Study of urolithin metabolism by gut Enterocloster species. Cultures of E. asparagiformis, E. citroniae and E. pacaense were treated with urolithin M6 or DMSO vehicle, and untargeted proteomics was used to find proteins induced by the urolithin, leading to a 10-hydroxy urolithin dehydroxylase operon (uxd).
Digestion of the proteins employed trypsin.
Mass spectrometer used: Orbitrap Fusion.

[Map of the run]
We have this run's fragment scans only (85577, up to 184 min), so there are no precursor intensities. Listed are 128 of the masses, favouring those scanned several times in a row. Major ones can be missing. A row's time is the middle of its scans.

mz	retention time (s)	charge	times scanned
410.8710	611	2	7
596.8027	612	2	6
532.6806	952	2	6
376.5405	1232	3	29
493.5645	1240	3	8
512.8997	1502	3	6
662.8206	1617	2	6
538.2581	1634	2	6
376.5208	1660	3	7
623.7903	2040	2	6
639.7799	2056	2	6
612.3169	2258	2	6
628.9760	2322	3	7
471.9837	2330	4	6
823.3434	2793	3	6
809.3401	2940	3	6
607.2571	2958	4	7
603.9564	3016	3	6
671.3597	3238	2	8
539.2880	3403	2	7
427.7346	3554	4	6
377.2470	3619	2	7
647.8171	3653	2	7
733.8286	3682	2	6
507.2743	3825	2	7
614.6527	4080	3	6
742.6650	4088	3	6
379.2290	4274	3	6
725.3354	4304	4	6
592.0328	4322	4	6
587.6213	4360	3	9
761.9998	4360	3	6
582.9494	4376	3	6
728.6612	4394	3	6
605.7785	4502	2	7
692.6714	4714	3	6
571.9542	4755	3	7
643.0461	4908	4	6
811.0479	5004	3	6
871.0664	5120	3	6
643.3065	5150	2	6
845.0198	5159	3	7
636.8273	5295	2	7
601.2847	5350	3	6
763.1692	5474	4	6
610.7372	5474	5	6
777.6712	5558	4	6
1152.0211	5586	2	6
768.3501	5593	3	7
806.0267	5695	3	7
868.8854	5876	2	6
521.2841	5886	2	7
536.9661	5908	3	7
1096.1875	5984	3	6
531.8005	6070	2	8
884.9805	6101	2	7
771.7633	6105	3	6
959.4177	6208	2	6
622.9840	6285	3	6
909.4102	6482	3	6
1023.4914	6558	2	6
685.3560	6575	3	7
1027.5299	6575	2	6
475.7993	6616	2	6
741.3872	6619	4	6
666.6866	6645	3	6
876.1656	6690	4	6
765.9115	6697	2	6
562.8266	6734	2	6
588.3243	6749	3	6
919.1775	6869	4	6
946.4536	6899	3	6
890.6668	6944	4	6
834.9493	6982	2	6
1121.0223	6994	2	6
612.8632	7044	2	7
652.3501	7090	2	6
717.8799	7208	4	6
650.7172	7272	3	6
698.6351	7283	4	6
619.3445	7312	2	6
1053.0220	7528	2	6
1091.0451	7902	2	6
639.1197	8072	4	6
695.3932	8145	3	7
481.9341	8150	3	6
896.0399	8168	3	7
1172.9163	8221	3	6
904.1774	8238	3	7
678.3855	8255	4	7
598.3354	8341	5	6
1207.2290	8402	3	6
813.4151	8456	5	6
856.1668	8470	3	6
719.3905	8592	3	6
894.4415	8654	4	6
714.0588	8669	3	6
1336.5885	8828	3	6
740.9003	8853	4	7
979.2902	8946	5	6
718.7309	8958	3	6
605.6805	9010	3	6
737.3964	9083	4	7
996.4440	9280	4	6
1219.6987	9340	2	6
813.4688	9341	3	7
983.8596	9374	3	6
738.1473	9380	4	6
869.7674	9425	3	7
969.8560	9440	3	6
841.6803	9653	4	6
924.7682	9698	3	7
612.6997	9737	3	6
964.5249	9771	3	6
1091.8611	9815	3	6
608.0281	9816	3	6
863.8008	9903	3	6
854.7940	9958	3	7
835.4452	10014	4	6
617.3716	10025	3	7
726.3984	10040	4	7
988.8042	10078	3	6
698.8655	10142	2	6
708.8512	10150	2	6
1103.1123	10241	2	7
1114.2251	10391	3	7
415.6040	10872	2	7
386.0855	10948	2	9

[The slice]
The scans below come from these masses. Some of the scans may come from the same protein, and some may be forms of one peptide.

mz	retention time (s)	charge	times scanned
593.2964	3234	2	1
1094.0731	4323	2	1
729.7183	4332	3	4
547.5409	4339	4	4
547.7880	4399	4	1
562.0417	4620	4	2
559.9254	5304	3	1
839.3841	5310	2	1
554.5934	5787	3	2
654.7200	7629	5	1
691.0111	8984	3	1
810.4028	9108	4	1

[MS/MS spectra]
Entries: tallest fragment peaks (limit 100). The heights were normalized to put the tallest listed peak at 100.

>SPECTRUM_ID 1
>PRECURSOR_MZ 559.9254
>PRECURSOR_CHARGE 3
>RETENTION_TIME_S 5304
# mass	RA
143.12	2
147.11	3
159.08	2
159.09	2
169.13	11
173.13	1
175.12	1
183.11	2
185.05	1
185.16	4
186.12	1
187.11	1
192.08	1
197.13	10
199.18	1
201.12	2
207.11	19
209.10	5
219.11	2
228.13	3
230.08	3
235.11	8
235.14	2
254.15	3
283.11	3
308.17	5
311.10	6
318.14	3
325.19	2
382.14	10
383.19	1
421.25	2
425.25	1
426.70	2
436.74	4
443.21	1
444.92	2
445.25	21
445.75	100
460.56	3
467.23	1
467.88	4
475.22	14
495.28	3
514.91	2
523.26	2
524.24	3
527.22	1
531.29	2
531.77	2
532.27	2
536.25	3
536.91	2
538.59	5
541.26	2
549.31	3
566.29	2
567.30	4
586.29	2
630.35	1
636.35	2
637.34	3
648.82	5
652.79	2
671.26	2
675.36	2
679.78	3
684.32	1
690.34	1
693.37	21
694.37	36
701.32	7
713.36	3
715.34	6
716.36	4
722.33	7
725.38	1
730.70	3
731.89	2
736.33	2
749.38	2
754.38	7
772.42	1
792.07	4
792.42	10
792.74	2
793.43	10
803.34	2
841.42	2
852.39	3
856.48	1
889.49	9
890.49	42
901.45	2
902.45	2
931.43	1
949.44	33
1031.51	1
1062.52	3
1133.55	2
Rank 1: AYM(ox)YAIPHEYFEK (99%)
Protein: Acetate kinase (ackA, A0ABV1D7H4, Enterocloster hominis)
Labelled peaks:
m/z 147.11: y1
m/z 207.11: a2
m/z 235.11: b2
m/z 318.14: b3-CH4SO
m/z 382.14: b3
m/z 426.70: y6²⁺
m/z 445.25: int YAIP
m/z 475.22: y7²⁺
m/z 523.26: y8-NH3²⁺
m/z 527.22: int PHEY
m/z 531.77: y8²⁺
m/z 536.25: y12³⁺
m/z 538.59: precursor-CH4SO³⁺
m/z 586.29: y4
m/z 648.82: y10²⁺
m/z 690.34: y11-CH4SO²⁺
m/z 722.33: y11²⁺
m/z 803.34: int PHEYFE
m/z 852.39: y6
m/z 931.43: y7-H2O
m/z 949.44: y7
m/z 1062.52: y8
m/z 1133.55: y9
Apparently also in the isolation window: AGVPVGSGFLGR, 2+, precursor 558.81. Ions: y1 175.12, b3 228.13, b4 325.19, y5 549.31, y6 636.35, y7 693.37, y9 889.49

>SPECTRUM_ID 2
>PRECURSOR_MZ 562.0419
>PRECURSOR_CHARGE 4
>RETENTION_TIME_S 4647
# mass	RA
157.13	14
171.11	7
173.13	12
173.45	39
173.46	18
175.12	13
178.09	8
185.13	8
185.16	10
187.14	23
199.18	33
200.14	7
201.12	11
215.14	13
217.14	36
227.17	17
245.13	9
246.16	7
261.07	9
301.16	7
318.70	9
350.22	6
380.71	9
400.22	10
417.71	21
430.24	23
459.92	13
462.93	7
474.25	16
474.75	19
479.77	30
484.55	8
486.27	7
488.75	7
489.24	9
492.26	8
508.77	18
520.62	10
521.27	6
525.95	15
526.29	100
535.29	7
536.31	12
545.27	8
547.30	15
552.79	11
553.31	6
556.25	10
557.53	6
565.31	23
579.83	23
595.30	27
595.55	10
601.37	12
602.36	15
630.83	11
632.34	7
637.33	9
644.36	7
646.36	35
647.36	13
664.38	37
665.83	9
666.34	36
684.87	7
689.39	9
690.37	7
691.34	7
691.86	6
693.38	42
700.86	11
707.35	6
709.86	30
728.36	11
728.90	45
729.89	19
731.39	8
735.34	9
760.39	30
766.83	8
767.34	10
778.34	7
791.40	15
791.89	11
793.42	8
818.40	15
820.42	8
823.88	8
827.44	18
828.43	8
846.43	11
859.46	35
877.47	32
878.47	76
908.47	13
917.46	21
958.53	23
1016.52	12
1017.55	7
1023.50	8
Rank 1: none found

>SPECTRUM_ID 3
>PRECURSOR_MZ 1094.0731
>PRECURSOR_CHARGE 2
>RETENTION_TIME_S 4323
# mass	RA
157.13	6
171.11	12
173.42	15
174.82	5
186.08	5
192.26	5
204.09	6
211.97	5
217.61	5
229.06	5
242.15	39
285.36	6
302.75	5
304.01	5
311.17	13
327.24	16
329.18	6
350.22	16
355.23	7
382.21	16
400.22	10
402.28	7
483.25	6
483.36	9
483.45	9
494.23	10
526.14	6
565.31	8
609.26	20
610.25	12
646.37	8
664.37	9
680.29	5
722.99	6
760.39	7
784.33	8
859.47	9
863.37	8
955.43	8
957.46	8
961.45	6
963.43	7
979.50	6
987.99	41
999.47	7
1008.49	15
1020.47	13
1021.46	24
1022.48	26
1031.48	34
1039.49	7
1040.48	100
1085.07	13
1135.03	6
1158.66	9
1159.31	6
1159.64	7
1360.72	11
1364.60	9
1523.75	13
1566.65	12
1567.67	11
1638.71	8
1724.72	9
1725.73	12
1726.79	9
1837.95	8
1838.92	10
Rank 1: VLHGGTVYSDSIVVNEDVKR (90%)
Protein: Acetate kinase (ackA, A0ABV1D7H4, Enterocloster hominis)
Labelled peaks:
m/z 350.22: b3
m/z 402.28: y3
m/z 565.31: b6
m/z 646.37: b7-H2O
m/z 664.37: b7
m/z 760.39: y6
m/z 859.47: y7
m/z 979.50: y18-NH3²⁺
m/z 987.99: y18²⁺
m/z 1085.07: precursor-H2O²⁺
m/z 1158.66: y10
m/z 1360.72: y12
m/z 1523.75: y13
m/z 1837.95: y17

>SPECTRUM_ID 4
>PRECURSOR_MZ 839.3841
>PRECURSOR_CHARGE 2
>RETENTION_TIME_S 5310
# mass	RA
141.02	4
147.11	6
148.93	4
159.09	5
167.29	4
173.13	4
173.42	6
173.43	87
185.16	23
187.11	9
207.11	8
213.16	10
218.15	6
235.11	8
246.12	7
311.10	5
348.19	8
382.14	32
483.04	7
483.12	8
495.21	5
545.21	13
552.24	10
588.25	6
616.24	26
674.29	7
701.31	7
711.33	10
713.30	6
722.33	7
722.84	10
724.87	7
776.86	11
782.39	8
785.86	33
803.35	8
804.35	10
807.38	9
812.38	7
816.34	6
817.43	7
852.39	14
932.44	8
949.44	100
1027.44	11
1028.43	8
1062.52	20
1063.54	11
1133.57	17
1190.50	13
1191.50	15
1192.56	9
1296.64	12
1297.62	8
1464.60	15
The same neutral mass as scan 1, in a different charge state and at about the same time. Shared peaks include scan 1's b2, b3, y1, y6, y7, y8, y9 and y11²⁺.
Rank 1: AYM(ox)YAIPHEYFEK (99%)
Protein: Acetate kinase (ackA, A0ABV1D7H4, Enterocloster hominis)
Labelled peaks:
m/z 147.11: y1
m/z 207.11: a2
m/z 235.11: b2
m/z 348.19: int YAI
m/z 382.14: b3
m/z 545.21: b4
m/z 552.24: b5-CH4SO
m/z 616.24: b5
m/z 674.29: int PHEYF
m/z 722.33: y11²⁺
m/z 722.84: y11²⁺+i
m/z 807.38: precursor-CH4SO²⁺
m/z 852.39: y6
m/z 949.44: y7
m/z 1062.52: y8
m/z 1133.57: y9
m/z 1296.64: y10

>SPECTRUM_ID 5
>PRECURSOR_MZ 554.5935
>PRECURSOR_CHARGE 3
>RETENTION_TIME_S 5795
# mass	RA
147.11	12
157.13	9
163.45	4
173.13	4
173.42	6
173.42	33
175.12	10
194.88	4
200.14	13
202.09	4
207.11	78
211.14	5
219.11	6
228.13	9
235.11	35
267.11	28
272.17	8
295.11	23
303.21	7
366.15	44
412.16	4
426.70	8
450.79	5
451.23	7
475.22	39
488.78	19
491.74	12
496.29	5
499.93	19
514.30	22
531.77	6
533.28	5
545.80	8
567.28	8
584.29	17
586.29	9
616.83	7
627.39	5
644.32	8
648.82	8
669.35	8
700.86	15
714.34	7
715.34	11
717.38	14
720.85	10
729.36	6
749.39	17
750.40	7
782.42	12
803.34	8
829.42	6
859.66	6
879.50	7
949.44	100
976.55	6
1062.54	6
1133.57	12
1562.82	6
Against scan 4, the neutral mass is about 15.99 Da lighter. Shared peaks include scan 4's b2, y1, y7, y8 and y9. Moved by the same mass, divided by the ion's charge: that scan's b3 to 366.15, y11²⁺ to 714.34.
Rank 1: AYMYAIPHEYFEK (99%)
Protein: Acetate kinase (ackA, A0ABV1D7H4, Enterocloster hominis)
Labelled peaks:
m/z 147.11: y1
m/z 207.11: a2
m/z 211.14: int IP
m/z 235.11: b2
m/z 267.11: int YM-CO
m/z 295.11: int YM
m/z 366.15: b3
m/z 426.70: y6²⁺
m/z 475.22: y7²⁺
m/z 531.77: y8²⁺
m/z 567.28: y9²⁺
m/z 586.29: y4
m/z 648.82: y10²⁺
m/z 714.34: y11²⁺
m/z 715.34: y5
m/z 803.34: int PHEYFE
m/z 949.44: y7
m/z 1062.54: y8
m/z 1133.57: y9

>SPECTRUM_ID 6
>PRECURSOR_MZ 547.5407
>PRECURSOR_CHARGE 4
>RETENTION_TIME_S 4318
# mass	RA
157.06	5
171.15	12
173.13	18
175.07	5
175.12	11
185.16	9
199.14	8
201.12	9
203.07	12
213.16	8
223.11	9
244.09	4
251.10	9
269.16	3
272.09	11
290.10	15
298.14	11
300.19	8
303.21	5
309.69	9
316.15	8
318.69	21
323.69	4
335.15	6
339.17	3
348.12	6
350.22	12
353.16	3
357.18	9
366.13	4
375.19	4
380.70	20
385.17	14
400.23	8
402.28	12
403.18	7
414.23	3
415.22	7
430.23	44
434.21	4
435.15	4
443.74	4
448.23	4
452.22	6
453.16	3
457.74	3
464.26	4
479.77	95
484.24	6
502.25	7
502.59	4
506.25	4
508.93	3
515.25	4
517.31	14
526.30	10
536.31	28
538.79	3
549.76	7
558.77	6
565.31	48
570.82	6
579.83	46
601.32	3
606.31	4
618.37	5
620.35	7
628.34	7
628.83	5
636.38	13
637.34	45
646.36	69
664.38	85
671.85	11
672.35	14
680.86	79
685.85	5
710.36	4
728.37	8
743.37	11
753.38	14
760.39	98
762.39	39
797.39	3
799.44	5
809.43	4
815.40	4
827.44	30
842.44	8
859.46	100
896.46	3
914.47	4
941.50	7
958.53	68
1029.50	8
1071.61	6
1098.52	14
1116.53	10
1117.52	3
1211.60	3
The same neutral mass as scan 3, in a different charge state and at about the same time. Recurring here: that scan's b3, b6, b7, y3, y6 and y7.
Rank 1: VLHGGTVYSDSIVVNEDVKR (99%)
Protein: Acetate kinase (ackA, A0ABV1D7H4, Enterocloster hominis)
Labelled peaks:
m/z 171.15: int VV-CO
m/z 173.13: int TV-CO
m/z 175.07: int SD-CO
m/z 175.12: y1
m/z 185.16: a2
m/z 199.14: int VV
m/z 201.12: int TV
m/z 203.07: int SD
m/z 213.16: b2
m/z 223.11: int YS-CO
m/z 244.09: int NE
m/z 251.10: int YS
m/z 272.09: int SDS-H2O
m/z 290.10: int SDS
m/z 298.14: int DSI-H2O
m/z 300.19: int SIV
m/z 303.21: y2
m/z 316.15: int DSI
m/z 323.69: b7-H2O²⁺
m/z 348.12: int YSD-H2O
m/z 350.22: b3
m/z 353.16: int HGGT
m/z 366.13: int YSD
m/z 380.70: y6²⁺
m/z 402.28: y3
m/z 403.18: int SDSI
m/z 414.23: b8²⁺
m/z 415.22: int DSIV
m/z 430.23: y7²⁺
m/z 453.16: int YSDS
m/z 457.74: b9²⁺
m/z 464.26: b5
m/z 479.77: y8²⁺
m/z 506.25: b10-H2O²⁺
m/z 515.25: b10²⁺
m/z 517.31: y4
m/z 536.31: y9²⁺
m/z 549.76: b11-H2O²⁺
m/z 558.77: b11²⁺
m/z 565.31: b6
m/z 570.82: y10-H2O²⁺
m/z 579.83: y10²⁺
m/z 606.31: b12-H2O²⁺
m/z 628.34: y5-H2O
m/z 636.38: a7
m/z 637.34: y11²⁺
m/z 664.38: b7
m/z 671.85: y12-H2O²⁺
m/z 672.35: y12-H2O²⁺+i
m/z 680.86: y12²⁺
m/z 743.37: y6-NH3
m/z 753.38: y13-H2O²⁺
m/z 760.39: y6
m/z 762.39: y13²⁺
m/z 799.44: a8
m/z 809.43: b8-H2O
m/z 827.44: b8
m/z 842.44: y7-NH3
m/z 859.46: y7
m/z 896.46: b9-H2O
m/z 914.47: b9
m/z 941.50: y8-NH3
m/z 958.53: y8
m/z 1029.50: b10
m/z 1071.61: y9
m/z 1098.52: b11-H2O
m/z 1116.53: b11
m/z 1211.60: b12-H2O

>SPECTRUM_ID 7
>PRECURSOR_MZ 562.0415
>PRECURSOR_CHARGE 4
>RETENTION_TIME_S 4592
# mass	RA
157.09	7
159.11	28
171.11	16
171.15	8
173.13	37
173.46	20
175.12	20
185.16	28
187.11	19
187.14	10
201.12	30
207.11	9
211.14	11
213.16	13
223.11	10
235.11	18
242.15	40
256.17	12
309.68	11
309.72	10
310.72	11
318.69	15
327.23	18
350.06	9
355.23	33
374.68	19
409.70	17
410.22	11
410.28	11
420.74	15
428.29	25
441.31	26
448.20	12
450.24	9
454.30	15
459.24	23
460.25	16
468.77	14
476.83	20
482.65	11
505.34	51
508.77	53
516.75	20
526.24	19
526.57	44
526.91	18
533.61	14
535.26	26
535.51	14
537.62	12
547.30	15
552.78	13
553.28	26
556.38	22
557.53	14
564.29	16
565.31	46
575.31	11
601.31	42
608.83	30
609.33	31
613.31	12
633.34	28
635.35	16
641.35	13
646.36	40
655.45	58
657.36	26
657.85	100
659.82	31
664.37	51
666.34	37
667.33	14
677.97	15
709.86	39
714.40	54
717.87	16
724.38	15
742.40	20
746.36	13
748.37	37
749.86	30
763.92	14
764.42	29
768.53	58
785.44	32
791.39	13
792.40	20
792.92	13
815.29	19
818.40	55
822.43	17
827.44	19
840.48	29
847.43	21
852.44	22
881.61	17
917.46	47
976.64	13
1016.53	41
Compared with scan 6, the neutral mass is about 58.00 Da heavier. Recurring here: that scan's b2, b6, b7, b8 and y1. Shifted by that mass, divided by the ion's charge: that scan's y4 to 575.31, y6 to 818.40, y6²⁺ to 409.70, y7 to 917.46, y7²⁺ to 459.24.
Rank 1: VLHGGTVYSDSIVVNEDVK(cm)R (70%)
Protein: Acetate kinase (ackA, A0ABV1D7H4, Enterocloster hominis), if the peptide is right
Labelled peaks:
m/z 175.12: y1
m/z 185.16: a2
m/z 213.16: b2
m/z 409.70: y6²⁺
m/z 450.24: y7-H2O²⁺
m/z 459.24: y7²⁺
m/z 508.77: y8²⁺
m/z 547.30: b6-H2O
m/z 557.53: precursor-H2O⁴⁺
m/z 565.31: b6
m/z 575.31: y4
m/z 608.83: y10²⁺
m/z 609.33: y10²⁺+i
m/z 646.36: b7-H2O
m/z 664.37: b7
m/z 666.34: y11²⁺
m/z 709.86: y12²⁺
m/z 791.39: y13²⁺
m/z 818.40: y6
m/z 827.44: b8
m/z 917.46: y7
m/z 1016.53: y8

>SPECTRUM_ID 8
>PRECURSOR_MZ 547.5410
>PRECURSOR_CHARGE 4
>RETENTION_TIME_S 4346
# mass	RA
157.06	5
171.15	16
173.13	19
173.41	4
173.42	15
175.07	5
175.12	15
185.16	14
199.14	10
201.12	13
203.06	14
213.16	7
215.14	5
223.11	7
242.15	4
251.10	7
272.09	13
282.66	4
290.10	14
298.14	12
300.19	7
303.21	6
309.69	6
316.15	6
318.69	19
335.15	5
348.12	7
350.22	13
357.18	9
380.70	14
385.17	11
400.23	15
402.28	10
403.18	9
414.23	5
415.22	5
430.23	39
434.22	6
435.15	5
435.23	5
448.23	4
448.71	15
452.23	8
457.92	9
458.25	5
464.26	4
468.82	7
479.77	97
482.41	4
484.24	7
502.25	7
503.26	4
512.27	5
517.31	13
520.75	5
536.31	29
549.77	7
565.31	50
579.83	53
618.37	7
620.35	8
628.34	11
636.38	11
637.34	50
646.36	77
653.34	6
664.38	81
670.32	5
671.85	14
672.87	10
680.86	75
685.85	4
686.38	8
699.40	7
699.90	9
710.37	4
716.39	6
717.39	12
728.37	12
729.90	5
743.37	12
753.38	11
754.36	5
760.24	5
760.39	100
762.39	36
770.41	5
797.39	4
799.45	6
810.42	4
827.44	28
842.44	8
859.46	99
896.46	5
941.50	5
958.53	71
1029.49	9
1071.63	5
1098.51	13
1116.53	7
Same precursor as scan 6 and at about the same time. Recurring here: scan 6's y7²⁺, y8, y8²⁺, y9²⁺, y10²⁺, y11²⁺, y12²⁺ and y13²⁺.
Rank 1: VLHGGTVYSDSIVVNEDVKR (99%)
Protein: Acetate kinase (ackA, A0ABV1D7H4, Enterocloster hominis)
Labelled peaks:
m/z 171.15: int VV-CO
m/z 173.13: int TV-CO
m/z 175.07: int SD-CO
m/z 175.12: y1
m/z 185.16: a2
m/z 199.14: int VV
m/z 201.12: int TV
m/z 203.06: int SD
m/z 213.16: b2
m/z 223.11: int YS-CO
m/z 251.10: int YS
m/z 272.09: int SDS-H2O
m/z 290.10: int SDS
m/z 300.19: int SIV
m/z 303.21: y2
m/z 350.22: b3
m/z 380.70: y6²⁺
m/z 402.28: y3
m/z 403.18: int SDSI
m/z 414.23: b8²⁺
m/z 415.22: int DSIV
m/z 430.23: y7²⁺
m/z 464.26: b5
m/z 479.77: y8²⁺
m/z 517.31: y4
m/z 536.31: y9²⁺
m/z 549.77: b11-H2O²⁺
m/z 565.31: b6
m/z 579.83: y10²⁺
m/z 628.34: y5-H2O
m/z 636.38: a7
m/z 637.34: y11²⁺
m/z 664.38: b7
m/z 671.85: y12-H2O²⁺
m/z 680.86: y12²⁺
m/z 743.37: y6-NH3
m/z 753.38: y13-H2O²⁺
m/z 760.39: y6
m/z 762.39: y13²⁺
m/z 799.45: a8
m/z 827.44: b8
m/z 842.44: y7-NH3
m/z 859.46: y7
m/z 896.46: b9-H2O
m/z 941.50: y8-NH3
m/z 958.53: y8
m/z 1029.49: b10
m/z 1098.51: b11-H2O
m/z 1116.53: b11

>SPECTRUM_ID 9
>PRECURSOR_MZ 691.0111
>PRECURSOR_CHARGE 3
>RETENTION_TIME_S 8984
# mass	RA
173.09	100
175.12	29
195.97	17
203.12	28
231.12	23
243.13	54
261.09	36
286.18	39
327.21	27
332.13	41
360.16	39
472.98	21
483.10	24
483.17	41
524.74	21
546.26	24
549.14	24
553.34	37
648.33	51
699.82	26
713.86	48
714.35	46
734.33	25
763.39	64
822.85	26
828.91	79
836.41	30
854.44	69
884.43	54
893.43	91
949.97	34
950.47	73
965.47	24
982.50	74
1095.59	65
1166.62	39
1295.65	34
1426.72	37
Rank 1: TAIEMVMEALQDADHGVIK (99%)
Protein: Acetate kinase (ackA, A0ABV1D7H4, Enterocloster hominis)
Labelled peaks:
m/z 173.09: b2
m/z 203.12: int MV-CO
m/z 231.12: int MV
m/z 243.13: int IE
m/z 261.09: int EM
m/z 286.18: b3
m/z 332.13: int MEA
m/z 360.16: int EMV
m/z 546.26: b5
m/z 553.34: y5
m/z 648.33: y12²⁺
m/z 763.39: y14²⁺
m/z 828.91: y15²⁺
m/z 854.44: y8
m/z 884.43: y16-H2O²⁺
m/z 893.43: y16²⁺
m/z 949.97: y17²⁺
m/z 950.47: y17²⁺+i
m/z 965.47: y9-NH3
m/z 982.50: y9
m/z 1095.59: y10
m/z 1166.62: y11
m/z 1295.65: y12

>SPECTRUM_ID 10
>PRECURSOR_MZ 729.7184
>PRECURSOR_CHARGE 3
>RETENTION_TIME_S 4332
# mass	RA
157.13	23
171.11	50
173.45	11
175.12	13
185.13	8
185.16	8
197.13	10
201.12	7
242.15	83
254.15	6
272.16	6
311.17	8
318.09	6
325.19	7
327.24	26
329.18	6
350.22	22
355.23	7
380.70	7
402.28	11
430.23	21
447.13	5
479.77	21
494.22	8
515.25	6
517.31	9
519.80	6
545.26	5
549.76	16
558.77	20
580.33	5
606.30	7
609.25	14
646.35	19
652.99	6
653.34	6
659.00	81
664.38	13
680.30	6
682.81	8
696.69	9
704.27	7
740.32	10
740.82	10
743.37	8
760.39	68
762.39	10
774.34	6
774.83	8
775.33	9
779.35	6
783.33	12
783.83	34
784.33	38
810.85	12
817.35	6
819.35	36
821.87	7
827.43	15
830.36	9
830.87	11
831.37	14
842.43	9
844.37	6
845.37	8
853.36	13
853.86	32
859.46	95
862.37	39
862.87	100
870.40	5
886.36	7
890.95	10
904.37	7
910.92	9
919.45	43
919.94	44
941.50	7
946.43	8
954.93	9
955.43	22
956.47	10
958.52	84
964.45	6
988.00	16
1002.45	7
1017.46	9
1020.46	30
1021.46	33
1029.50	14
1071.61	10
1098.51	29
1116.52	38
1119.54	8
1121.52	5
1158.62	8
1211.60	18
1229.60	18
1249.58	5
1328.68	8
Same neutral mass as scan 6, in a different charge state and at about the same time. The peaks in common include scan 6's y6, y6²⁺, y7, y7²⁺, y8, y8²⁺, y9 and y13²⁺.
Rank 1: VLHGGTVYSDSIVVNEDVKR (99%)
Protein: Acetate kinase (ackA, A0ABV1D7H4, Enterocloster hominis)
Labelled peaks:
m/z 175.12: y1
m/z 185.16: a2
m/z 350.22: b3
m/z 380.70: y6²⁺
m/z 402.28: y3
m/z 430.23: y7²⁺
m/z 479.77: y8²⁺
m/z 515.25: b10²⁺
m/z 517.31: y4
m/z 549.76: b11-H2O²⁺
m/z 558.77: b11²⁺
m/z 606.30: b12-H2O²⁺
m/z 646.35: y5
m/z 659.00: y18³⁺
m/z 664.38: b7
m/z 696.69: y19³⁺
m/z 743.37: y6-NH3
m/z 760.39: y6
m/z 762.39: y13²⁺
m/z 827.43: b8
m/z 842.43: y7-NH3
m/z 859.46: y7
m/z 890.95: y16²⁺
m/z 919.45: y17²⁺
m/z 941.50: y8-NH3
m/z 958.52: y8
m/z 988.00: y18²⁺
m/z 1029.50: b10
m/z 1071.61: y9
m/z 1098.51: b11-H2O
m/z 1116.52: b11
m/z 1158.62: y10
m/z 1211.60: b12-H2O
m/z 1229.60: b12
m/z 1328.68: b13

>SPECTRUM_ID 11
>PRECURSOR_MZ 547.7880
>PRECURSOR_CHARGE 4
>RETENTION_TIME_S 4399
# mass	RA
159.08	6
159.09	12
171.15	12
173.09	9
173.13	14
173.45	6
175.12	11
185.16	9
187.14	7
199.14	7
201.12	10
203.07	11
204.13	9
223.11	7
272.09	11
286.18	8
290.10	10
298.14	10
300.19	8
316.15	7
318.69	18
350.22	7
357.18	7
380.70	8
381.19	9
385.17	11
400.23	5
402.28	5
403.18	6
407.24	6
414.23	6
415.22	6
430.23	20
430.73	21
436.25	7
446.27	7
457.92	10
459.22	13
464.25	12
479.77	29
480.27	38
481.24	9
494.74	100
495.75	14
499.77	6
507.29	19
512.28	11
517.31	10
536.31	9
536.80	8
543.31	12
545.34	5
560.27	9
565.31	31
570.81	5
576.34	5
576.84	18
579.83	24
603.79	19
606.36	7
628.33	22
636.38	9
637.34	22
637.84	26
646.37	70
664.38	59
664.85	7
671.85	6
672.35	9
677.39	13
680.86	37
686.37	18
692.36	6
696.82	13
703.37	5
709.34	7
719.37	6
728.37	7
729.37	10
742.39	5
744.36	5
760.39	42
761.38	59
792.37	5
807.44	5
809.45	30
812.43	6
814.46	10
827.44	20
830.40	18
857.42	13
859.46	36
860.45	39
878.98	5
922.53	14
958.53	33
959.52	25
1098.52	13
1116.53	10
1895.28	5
Rank 1: VLHGGTVYSDSIVVNEDVKR isolated at M+1 (90%)
Protein: Acetate kinase (ackA, A0ABV1D7H4, Enterocloster hominis)
Labelled peaks:
m/z 175.12: y1
m/z 185.16: a2
m/z 272.09: int SDS-H2O
m/z 290.10: int SDS
m/z 298.14: int DSI-H2O
m/z 300.19: int SIV
m/z 316.15: int DSI
m/z 350.22: b3
m/z 380.70: y6²⁺
m/z 402.28: y3
m/z 403.18: int SDSI
m/z 407.24: b4
m/z 414.23: b8²⁺
m/z 415.22: int DSIV
m/z 430.23: y7²⁺
m/z 479.77: y8²⁺
m/z 517.31: y4
m/z 536.31: y9²⁺
m/z 565.31: b6
m/z 579.83: y10²⁺
m/z 636.38: a7
m/z 637.34: y11²⁺
m/z 637.84: y11²⁺+i
m/z 646.37: b7-H2O
m/z 664.38: b7
m/z 664.85: b13²⁺
m/z 671.85: y12-H2O²⁺
m/z 672.35: y12-NH3²⁺
m/z 680.86: y12²⁺
m/z 742.39: y6-H2O
m/z 760.39: y6
m/z 827.44: b8
m/z 859.46: y7
m/z 958.53: y8
m/z 1098.52: b11-H2O
m/z 1116.53: b11

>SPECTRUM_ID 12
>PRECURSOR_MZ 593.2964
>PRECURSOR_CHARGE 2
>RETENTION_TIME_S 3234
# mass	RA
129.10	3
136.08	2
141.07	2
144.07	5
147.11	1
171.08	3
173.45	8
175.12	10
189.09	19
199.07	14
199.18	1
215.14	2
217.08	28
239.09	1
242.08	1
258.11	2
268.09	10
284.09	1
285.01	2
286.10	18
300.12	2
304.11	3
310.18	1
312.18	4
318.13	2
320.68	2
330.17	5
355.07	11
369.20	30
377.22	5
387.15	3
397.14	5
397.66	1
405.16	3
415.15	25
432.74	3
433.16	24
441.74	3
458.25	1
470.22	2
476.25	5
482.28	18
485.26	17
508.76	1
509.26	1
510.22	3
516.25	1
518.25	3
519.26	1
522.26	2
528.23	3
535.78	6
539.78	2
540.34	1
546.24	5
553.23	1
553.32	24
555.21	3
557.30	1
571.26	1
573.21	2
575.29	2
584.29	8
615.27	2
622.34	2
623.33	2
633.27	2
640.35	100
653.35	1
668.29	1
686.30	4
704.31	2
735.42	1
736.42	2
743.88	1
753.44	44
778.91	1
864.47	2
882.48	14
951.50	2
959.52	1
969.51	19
Rank 1: DTSEISAIGHR (99%)
Protein: Acetate kinase (ackA, A0ABV1D7H4, Enterocloster hominis)
Labelled peaks:
m/z 175.12: y1
m/z 189.09: a2
m/z 199.07: b2-H2O
m/z 217.08: b2
m/z 286.10: b3-H2O
m/z 300.12: int TSE-H2O
m/z 304.11: b3
m/z 312.18: y2
m/z 318.13: int TSE
m/z 320.68: y6²⁺
m/z 330.17: int SEI
m/z 369.20: y3
m/z 377.22: y7²⁺
m/z 405.16: a4
m/z 415.15: b4-H2O
m/z 432.74: y8-H2O²⁺
m/z 433.16: b4
m/z 441.74: y8²⁺
m/z 476.25: y9-H2O²⁺
m/z 482.28: y4
m/z 485.26: y9²⁺
m/z 518.25: a5
m/z 528.23: b5-H2O
m/z 535.78: y10²⁺
m/z 546.24: b5
m/z 553.32: y5
m/z 584.29: precursor-H2O²⁺
m/z 615.27: b6-H2O
m/z 622.34: y6-H2O
m/z 623.33: y6-NH3
m/z 633.27: b6
m/z 640.35: y6
m/z 686.30: b7-H2O
m/z 704.31: b7
m/z 735.42: y7-H2O
m/z 736.42: y7-NH3
m/z 753.44: y7
m/z 864.47: y8-H2O
m/z 882.48: y8
m/z 951.50: y9-H2O
m/z 969.51: y9

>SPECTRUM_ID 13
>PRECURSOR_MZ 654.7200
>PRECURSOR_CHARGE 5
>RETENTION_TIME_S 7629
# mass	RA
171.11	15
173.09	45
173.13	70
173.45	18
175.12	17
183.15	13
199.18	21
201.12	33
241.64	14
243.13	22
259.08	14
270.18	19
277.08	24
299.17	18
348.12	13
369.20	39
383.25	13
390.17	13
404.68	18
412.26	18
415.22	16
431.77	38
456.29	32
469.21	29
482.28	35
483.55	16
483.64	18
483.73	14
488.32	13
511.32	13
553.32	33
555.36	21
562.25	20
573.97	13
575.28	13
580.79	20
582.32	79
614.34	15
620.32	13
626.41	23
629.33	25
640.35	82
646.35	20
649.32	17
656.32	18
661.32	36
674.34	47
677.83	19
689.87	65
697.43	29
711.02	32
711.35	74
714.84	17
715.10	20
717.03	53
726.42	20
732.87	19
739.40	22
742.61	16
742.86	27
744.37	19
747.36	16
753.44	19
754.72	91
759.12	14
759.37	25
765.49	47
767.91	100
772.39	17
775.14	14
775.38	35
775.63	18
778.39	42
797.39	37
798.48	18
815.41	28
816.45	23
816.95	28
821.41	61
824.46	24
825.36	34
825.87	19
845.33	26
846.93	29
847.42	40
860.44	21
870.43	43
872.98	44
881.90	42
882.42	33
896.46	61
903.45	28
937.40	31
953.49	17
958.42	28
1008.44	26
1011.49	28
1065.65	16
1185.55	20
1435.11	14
Relative to scan 12, the neutral mass is about 2083.99 Da heavier. The peaks in common include scan 12's y1, y3, y4, y5, y6 and y7.
Rank 1: TAIEM(ox)VM(ox)EALQDADHGVIKDTSEISAIGHR (99%)
Protein: Acetate kinase (ackA, A0ABV1D7H4, Enterocloster hominis)
Labelled peaks:
m/z 173.09: b2
m/z 175.12: y1
m/z 241.64: y4²⁺
m/z 270.18: int GVI
m/z 348.12: int M(ox)EA
m/z 369.20: y3
m/z 390.17: int IEM(ox)
m/z 415.22: b4
m/z 482.28: y4
m/z 553.32: y5
m/z 562.25: b5
m/z 573.97: y16³⁺
m/z 640.35: y6
m/z 661.32: b6
m/z 674.34: y19³⁺
m/z 717.03: y20³⁺
m/z 753.44: y7
m/z 754.72: y21³⁺
m/z 778.39: y22³⁺
m/z 821.41: y23³⁺
m/z 870.43: y24³⁺
m/z 903.45: y25³⁺
m/z 937.40: b8
m/z 953.49: y18²⁺
m/z 1008.44: b9
m/z 1185.55: b22-H2O²⁺

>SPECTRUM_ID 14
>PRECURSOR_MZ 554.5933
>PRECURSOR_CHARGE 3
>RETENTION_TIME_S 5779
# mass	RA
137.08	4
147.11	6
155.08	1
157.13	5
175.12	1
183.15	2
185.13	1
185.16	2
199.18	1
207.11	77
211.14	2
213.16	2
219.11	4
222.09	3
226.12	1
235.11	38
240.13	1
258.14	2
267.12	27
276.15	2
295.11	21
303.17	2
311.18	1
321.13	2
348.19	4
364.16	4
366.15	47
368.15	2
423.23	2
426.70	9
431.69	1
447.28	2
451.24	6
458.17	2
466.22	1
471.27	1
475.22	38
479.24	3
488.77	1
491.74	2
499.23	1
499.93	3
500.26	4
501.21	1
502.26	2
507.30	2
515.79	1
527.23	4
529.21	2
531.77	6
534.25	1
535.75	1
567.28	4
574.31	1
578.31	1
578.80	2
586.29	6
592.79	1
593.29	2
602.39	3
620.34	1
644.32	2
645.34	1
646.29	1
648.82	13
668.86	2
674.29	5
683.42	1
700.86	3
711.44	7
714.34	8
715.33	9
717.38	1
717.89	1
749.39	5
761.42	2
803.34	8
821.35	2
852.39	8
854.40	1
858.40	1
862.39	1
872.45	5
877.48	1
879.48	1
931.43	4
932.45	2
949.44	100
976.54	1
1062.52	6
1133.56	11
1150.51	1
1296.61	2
Same precursor as scan 5 and at about the same time. The peaks in common include that scan's y7, y7²⁺, y8, y8²⁺, y9, y9²⁺, y10²⁺ and y11²⁺.
Rank 1: AYMYAIPHEYFEK (99%)
Protein: Acetate kinase (ackA, A0ABV1D7H4, Enterocloster hominis)
Labelled peaks:
m/z 147.11: y1
m/z 157.13: int AI-CO
m/z 183.15: int IP-CO
m/z 185.13: int AI
m/z 207.11: a2
m/z 211.14: int IP
m/z 235.11: b2
m/z 258.14: y2-H2O
m/z 267.12: int YM-CO
m/z 276.15: y2
m/z 295.11: int YM
m/z 348.19: int YAI
m/z 364.16: int PHE
m/z 366.15: b3
m/z 423.23: y3
m/z 426.70: y6²⁺
m/z 458.17: int YMY
m/z 466.22: y7-H2O²⁺
m/z 475.22: y7²⁺
m/z 501.21: a4
m/z 527.23: int PHEY
m/z 529.21: b4
m/z 531.77: y8²⁺
m/z 567.28: y9²⁺
m/z 586.29: y4
m/z 648.82: y10²⁺
m/z 674.29: int PHEYF
m/z 714.34: y11²⁺
m/z 715.33: y5
m/z 803.34: int PHEYFE
m/z 852.39: y6
m/z 931.43: y7-H2O
m/z 949.44: y7
m/z 1062.52: y8
m/z 1133.56: y9
m/z 1296.61: y10

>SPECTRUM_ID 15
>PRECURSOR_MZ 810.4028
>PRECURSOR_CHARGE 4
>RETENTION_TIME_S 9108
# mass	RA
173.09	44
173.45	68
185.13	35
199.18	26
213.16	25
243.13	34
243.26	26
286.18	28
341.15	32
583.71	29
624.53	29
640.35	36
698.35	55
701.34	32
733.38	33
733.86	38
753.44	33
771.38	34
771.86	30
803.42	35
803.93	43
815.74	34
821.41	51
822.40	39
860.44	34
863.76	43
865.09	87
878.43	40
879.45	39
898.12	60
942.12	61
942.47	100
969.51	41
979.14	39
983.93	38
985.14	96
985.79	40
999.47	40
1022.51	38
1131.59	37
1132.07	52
Rank 1: TAIEMVMEALQDADHGVIKDTSEISAIGHR isolated at M+1 (90%)
Protein: Acetate kinase (ackA, A0ABV1D7H4, Enterocloster hominis)
Labelled peaks:
m/z 173.09: b2
m/z 286.18: b3
m/z 640.35: y6
m/z 753.44: y7
m/z 821.41: y23³⁺
m/z 865.09: y24³⁺
m/z 898.12: y25³⁺
m/z 969.51: y9
m/z 1022.51: y28³⁺
m/z 1131.59: y21²⁺

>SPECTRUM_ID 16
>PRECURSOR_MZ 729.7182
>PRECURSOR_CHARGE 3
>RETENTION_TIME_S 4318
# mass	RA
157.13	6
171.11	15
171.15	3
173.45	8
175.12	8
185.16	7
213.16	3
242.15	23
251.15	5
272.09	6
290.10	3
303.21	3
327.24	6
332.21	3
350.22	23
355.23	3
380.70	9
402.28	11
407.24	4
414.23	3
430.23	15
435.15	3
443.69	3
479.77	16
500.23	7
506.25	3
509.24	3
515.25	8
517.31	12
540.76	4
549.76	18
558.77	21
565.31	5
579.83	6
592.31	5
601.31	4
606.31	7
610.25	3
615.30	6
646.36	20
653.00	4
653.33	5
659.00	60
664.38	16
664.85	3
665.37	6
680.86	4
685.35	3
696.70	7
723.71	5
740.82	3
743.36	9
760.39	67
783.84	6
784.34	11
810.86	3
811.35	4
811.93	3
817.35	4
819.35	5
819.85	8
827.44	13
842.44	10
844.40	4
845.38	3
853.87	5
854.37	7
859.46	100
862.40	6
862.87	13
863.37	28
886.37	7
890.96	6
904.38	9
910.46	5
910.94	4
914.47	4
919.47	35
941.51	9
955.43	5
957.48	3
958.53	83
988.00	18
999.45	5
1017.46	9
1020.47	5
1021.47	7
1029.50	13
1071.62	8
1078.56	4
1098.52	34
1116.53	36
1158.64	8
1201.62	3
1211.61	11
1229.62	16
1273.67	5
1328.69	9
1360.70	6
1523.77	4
The same precursor as scan 10 and at about the same time. The peaks in common include that scan's y8²⁺, y9, y10, y16²⁺, y17²⁺, y18²⁺, y18³⁺ and y19³⁺.
Rank 1: VLHGGTVYSDSIVVNEDVKR (99%)
Protein: Acetate kinase (ackA, A0ABV1D7H4, Enterocloster hominis)
Labelled peaks:
m/z 175.12: y1
m/z 185.16: a2
m/z 213.16: b2
m/z 251.15: int LH
m/z 272.09: int SDS-H2O
m/z 290.10: int SDS
m/z 303.21: y2
m/z 332.21: b3-H2O
m/z 350.22: b3
m/z 380.70: y6²⁺
m/z 402.28: y3
m/z 407.24: b4
m/z 430.23: y7²⁺
m/z 479.77: y8²⁺
m/z 506.25: b10-H2O²⁺
m/z 515.25: b10²⁺
m/z 517.31: y4
m/z 549.76: b11-H2O²⁺
m/z 558.77: b11²⁺
m/z 565.31: b6
m/z 579.83: y10²⁺
m/z 606.31: b12-H2O²⁺
m/z 646.36: y5
m/z 659.00: y18³⁺
m/z 664.38: b7
m/z 664.85: b13²⁺
m/z 680.86: y12²⁺
m/z 696.70: y19³⁺
m/z 723.71: precursor-H2O³⁺
m/z 743.36: y6-NH3
m/z 760.39: y6
m/z 811.93: y14²⁺
m/z 827.44: b8
m/z 842.44: y7-NH3
m/z 859.46: y7
m/z 890.96: y16²⁺
m/z 910.46: y17-H2O²⁺
m/z 914.47: b9
m/z 919.47: y17²⁺
m/z 941.51: y8-NH3
m/z 958.53: y8
m/z 988.00: y18²⁺
m/z 1029.50: b10
m/z 1071.62: y9
m/z 1098.52: b11-H2O
m/z 1116.53: b11
m/z 1158.64: y10
m/z 1201.62: a12
m/z 1211.61: b12-H2O
m/z 1229.62: b12
m/z 1273.67: y11
m/z 1328.69: b13
m/z 1360.70: y12
m/z 1523.77: y13

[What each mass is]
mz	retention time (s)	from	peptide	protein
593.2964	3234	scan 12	DTSEISAIGHR	ackA
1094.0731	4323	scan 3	VLHGGTVYSDSIVVNEDVKR	ackA
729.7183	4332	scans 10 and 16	VLHGGTVYSDSIVVNEDVKR	ackA
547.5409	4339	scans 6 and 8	VLHGGTVYSDSIVVNEDVKR	ackA
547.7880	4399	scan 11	VLHGGTVYSDSIVVNEDVKR isolated at M+1	ackA
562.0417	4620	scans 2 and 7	VLHGGTVYSDSIVVNEDVK(cm)R (uncertain)	ackA, if the peptide is right
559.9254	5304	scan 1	AYM(ox)YAIPHEYFEK	ackA
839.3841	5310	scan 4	AYM(ox)YAIPHEYFEK	ackA
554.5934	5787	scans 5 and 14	AYMYAIPHEYFEK	ackA
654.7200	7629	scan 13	TAIEM(ox)VM(ox)EALQDADHGVIKDTSEISAIGHR	ackA
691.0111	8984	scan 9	TAIEMVMEALQDADHGVIK	ackA
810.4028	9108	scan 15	TAIEMVMEALQDADHGVIKDTSEISAIGHR isolated at M+1	ackA

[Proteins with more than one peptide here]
- Scans 1, 3, 4, 5, 6, 8, 9, 10, 11, 12, 13, 14, 15 and 16: 5 peptides of Acetate kinase (ackA, A0ABV1D7H4, Enterocloster hominis). These scans cover residues 62-111 and 159-171 of its 398 residues. Scan 7 may belong here too.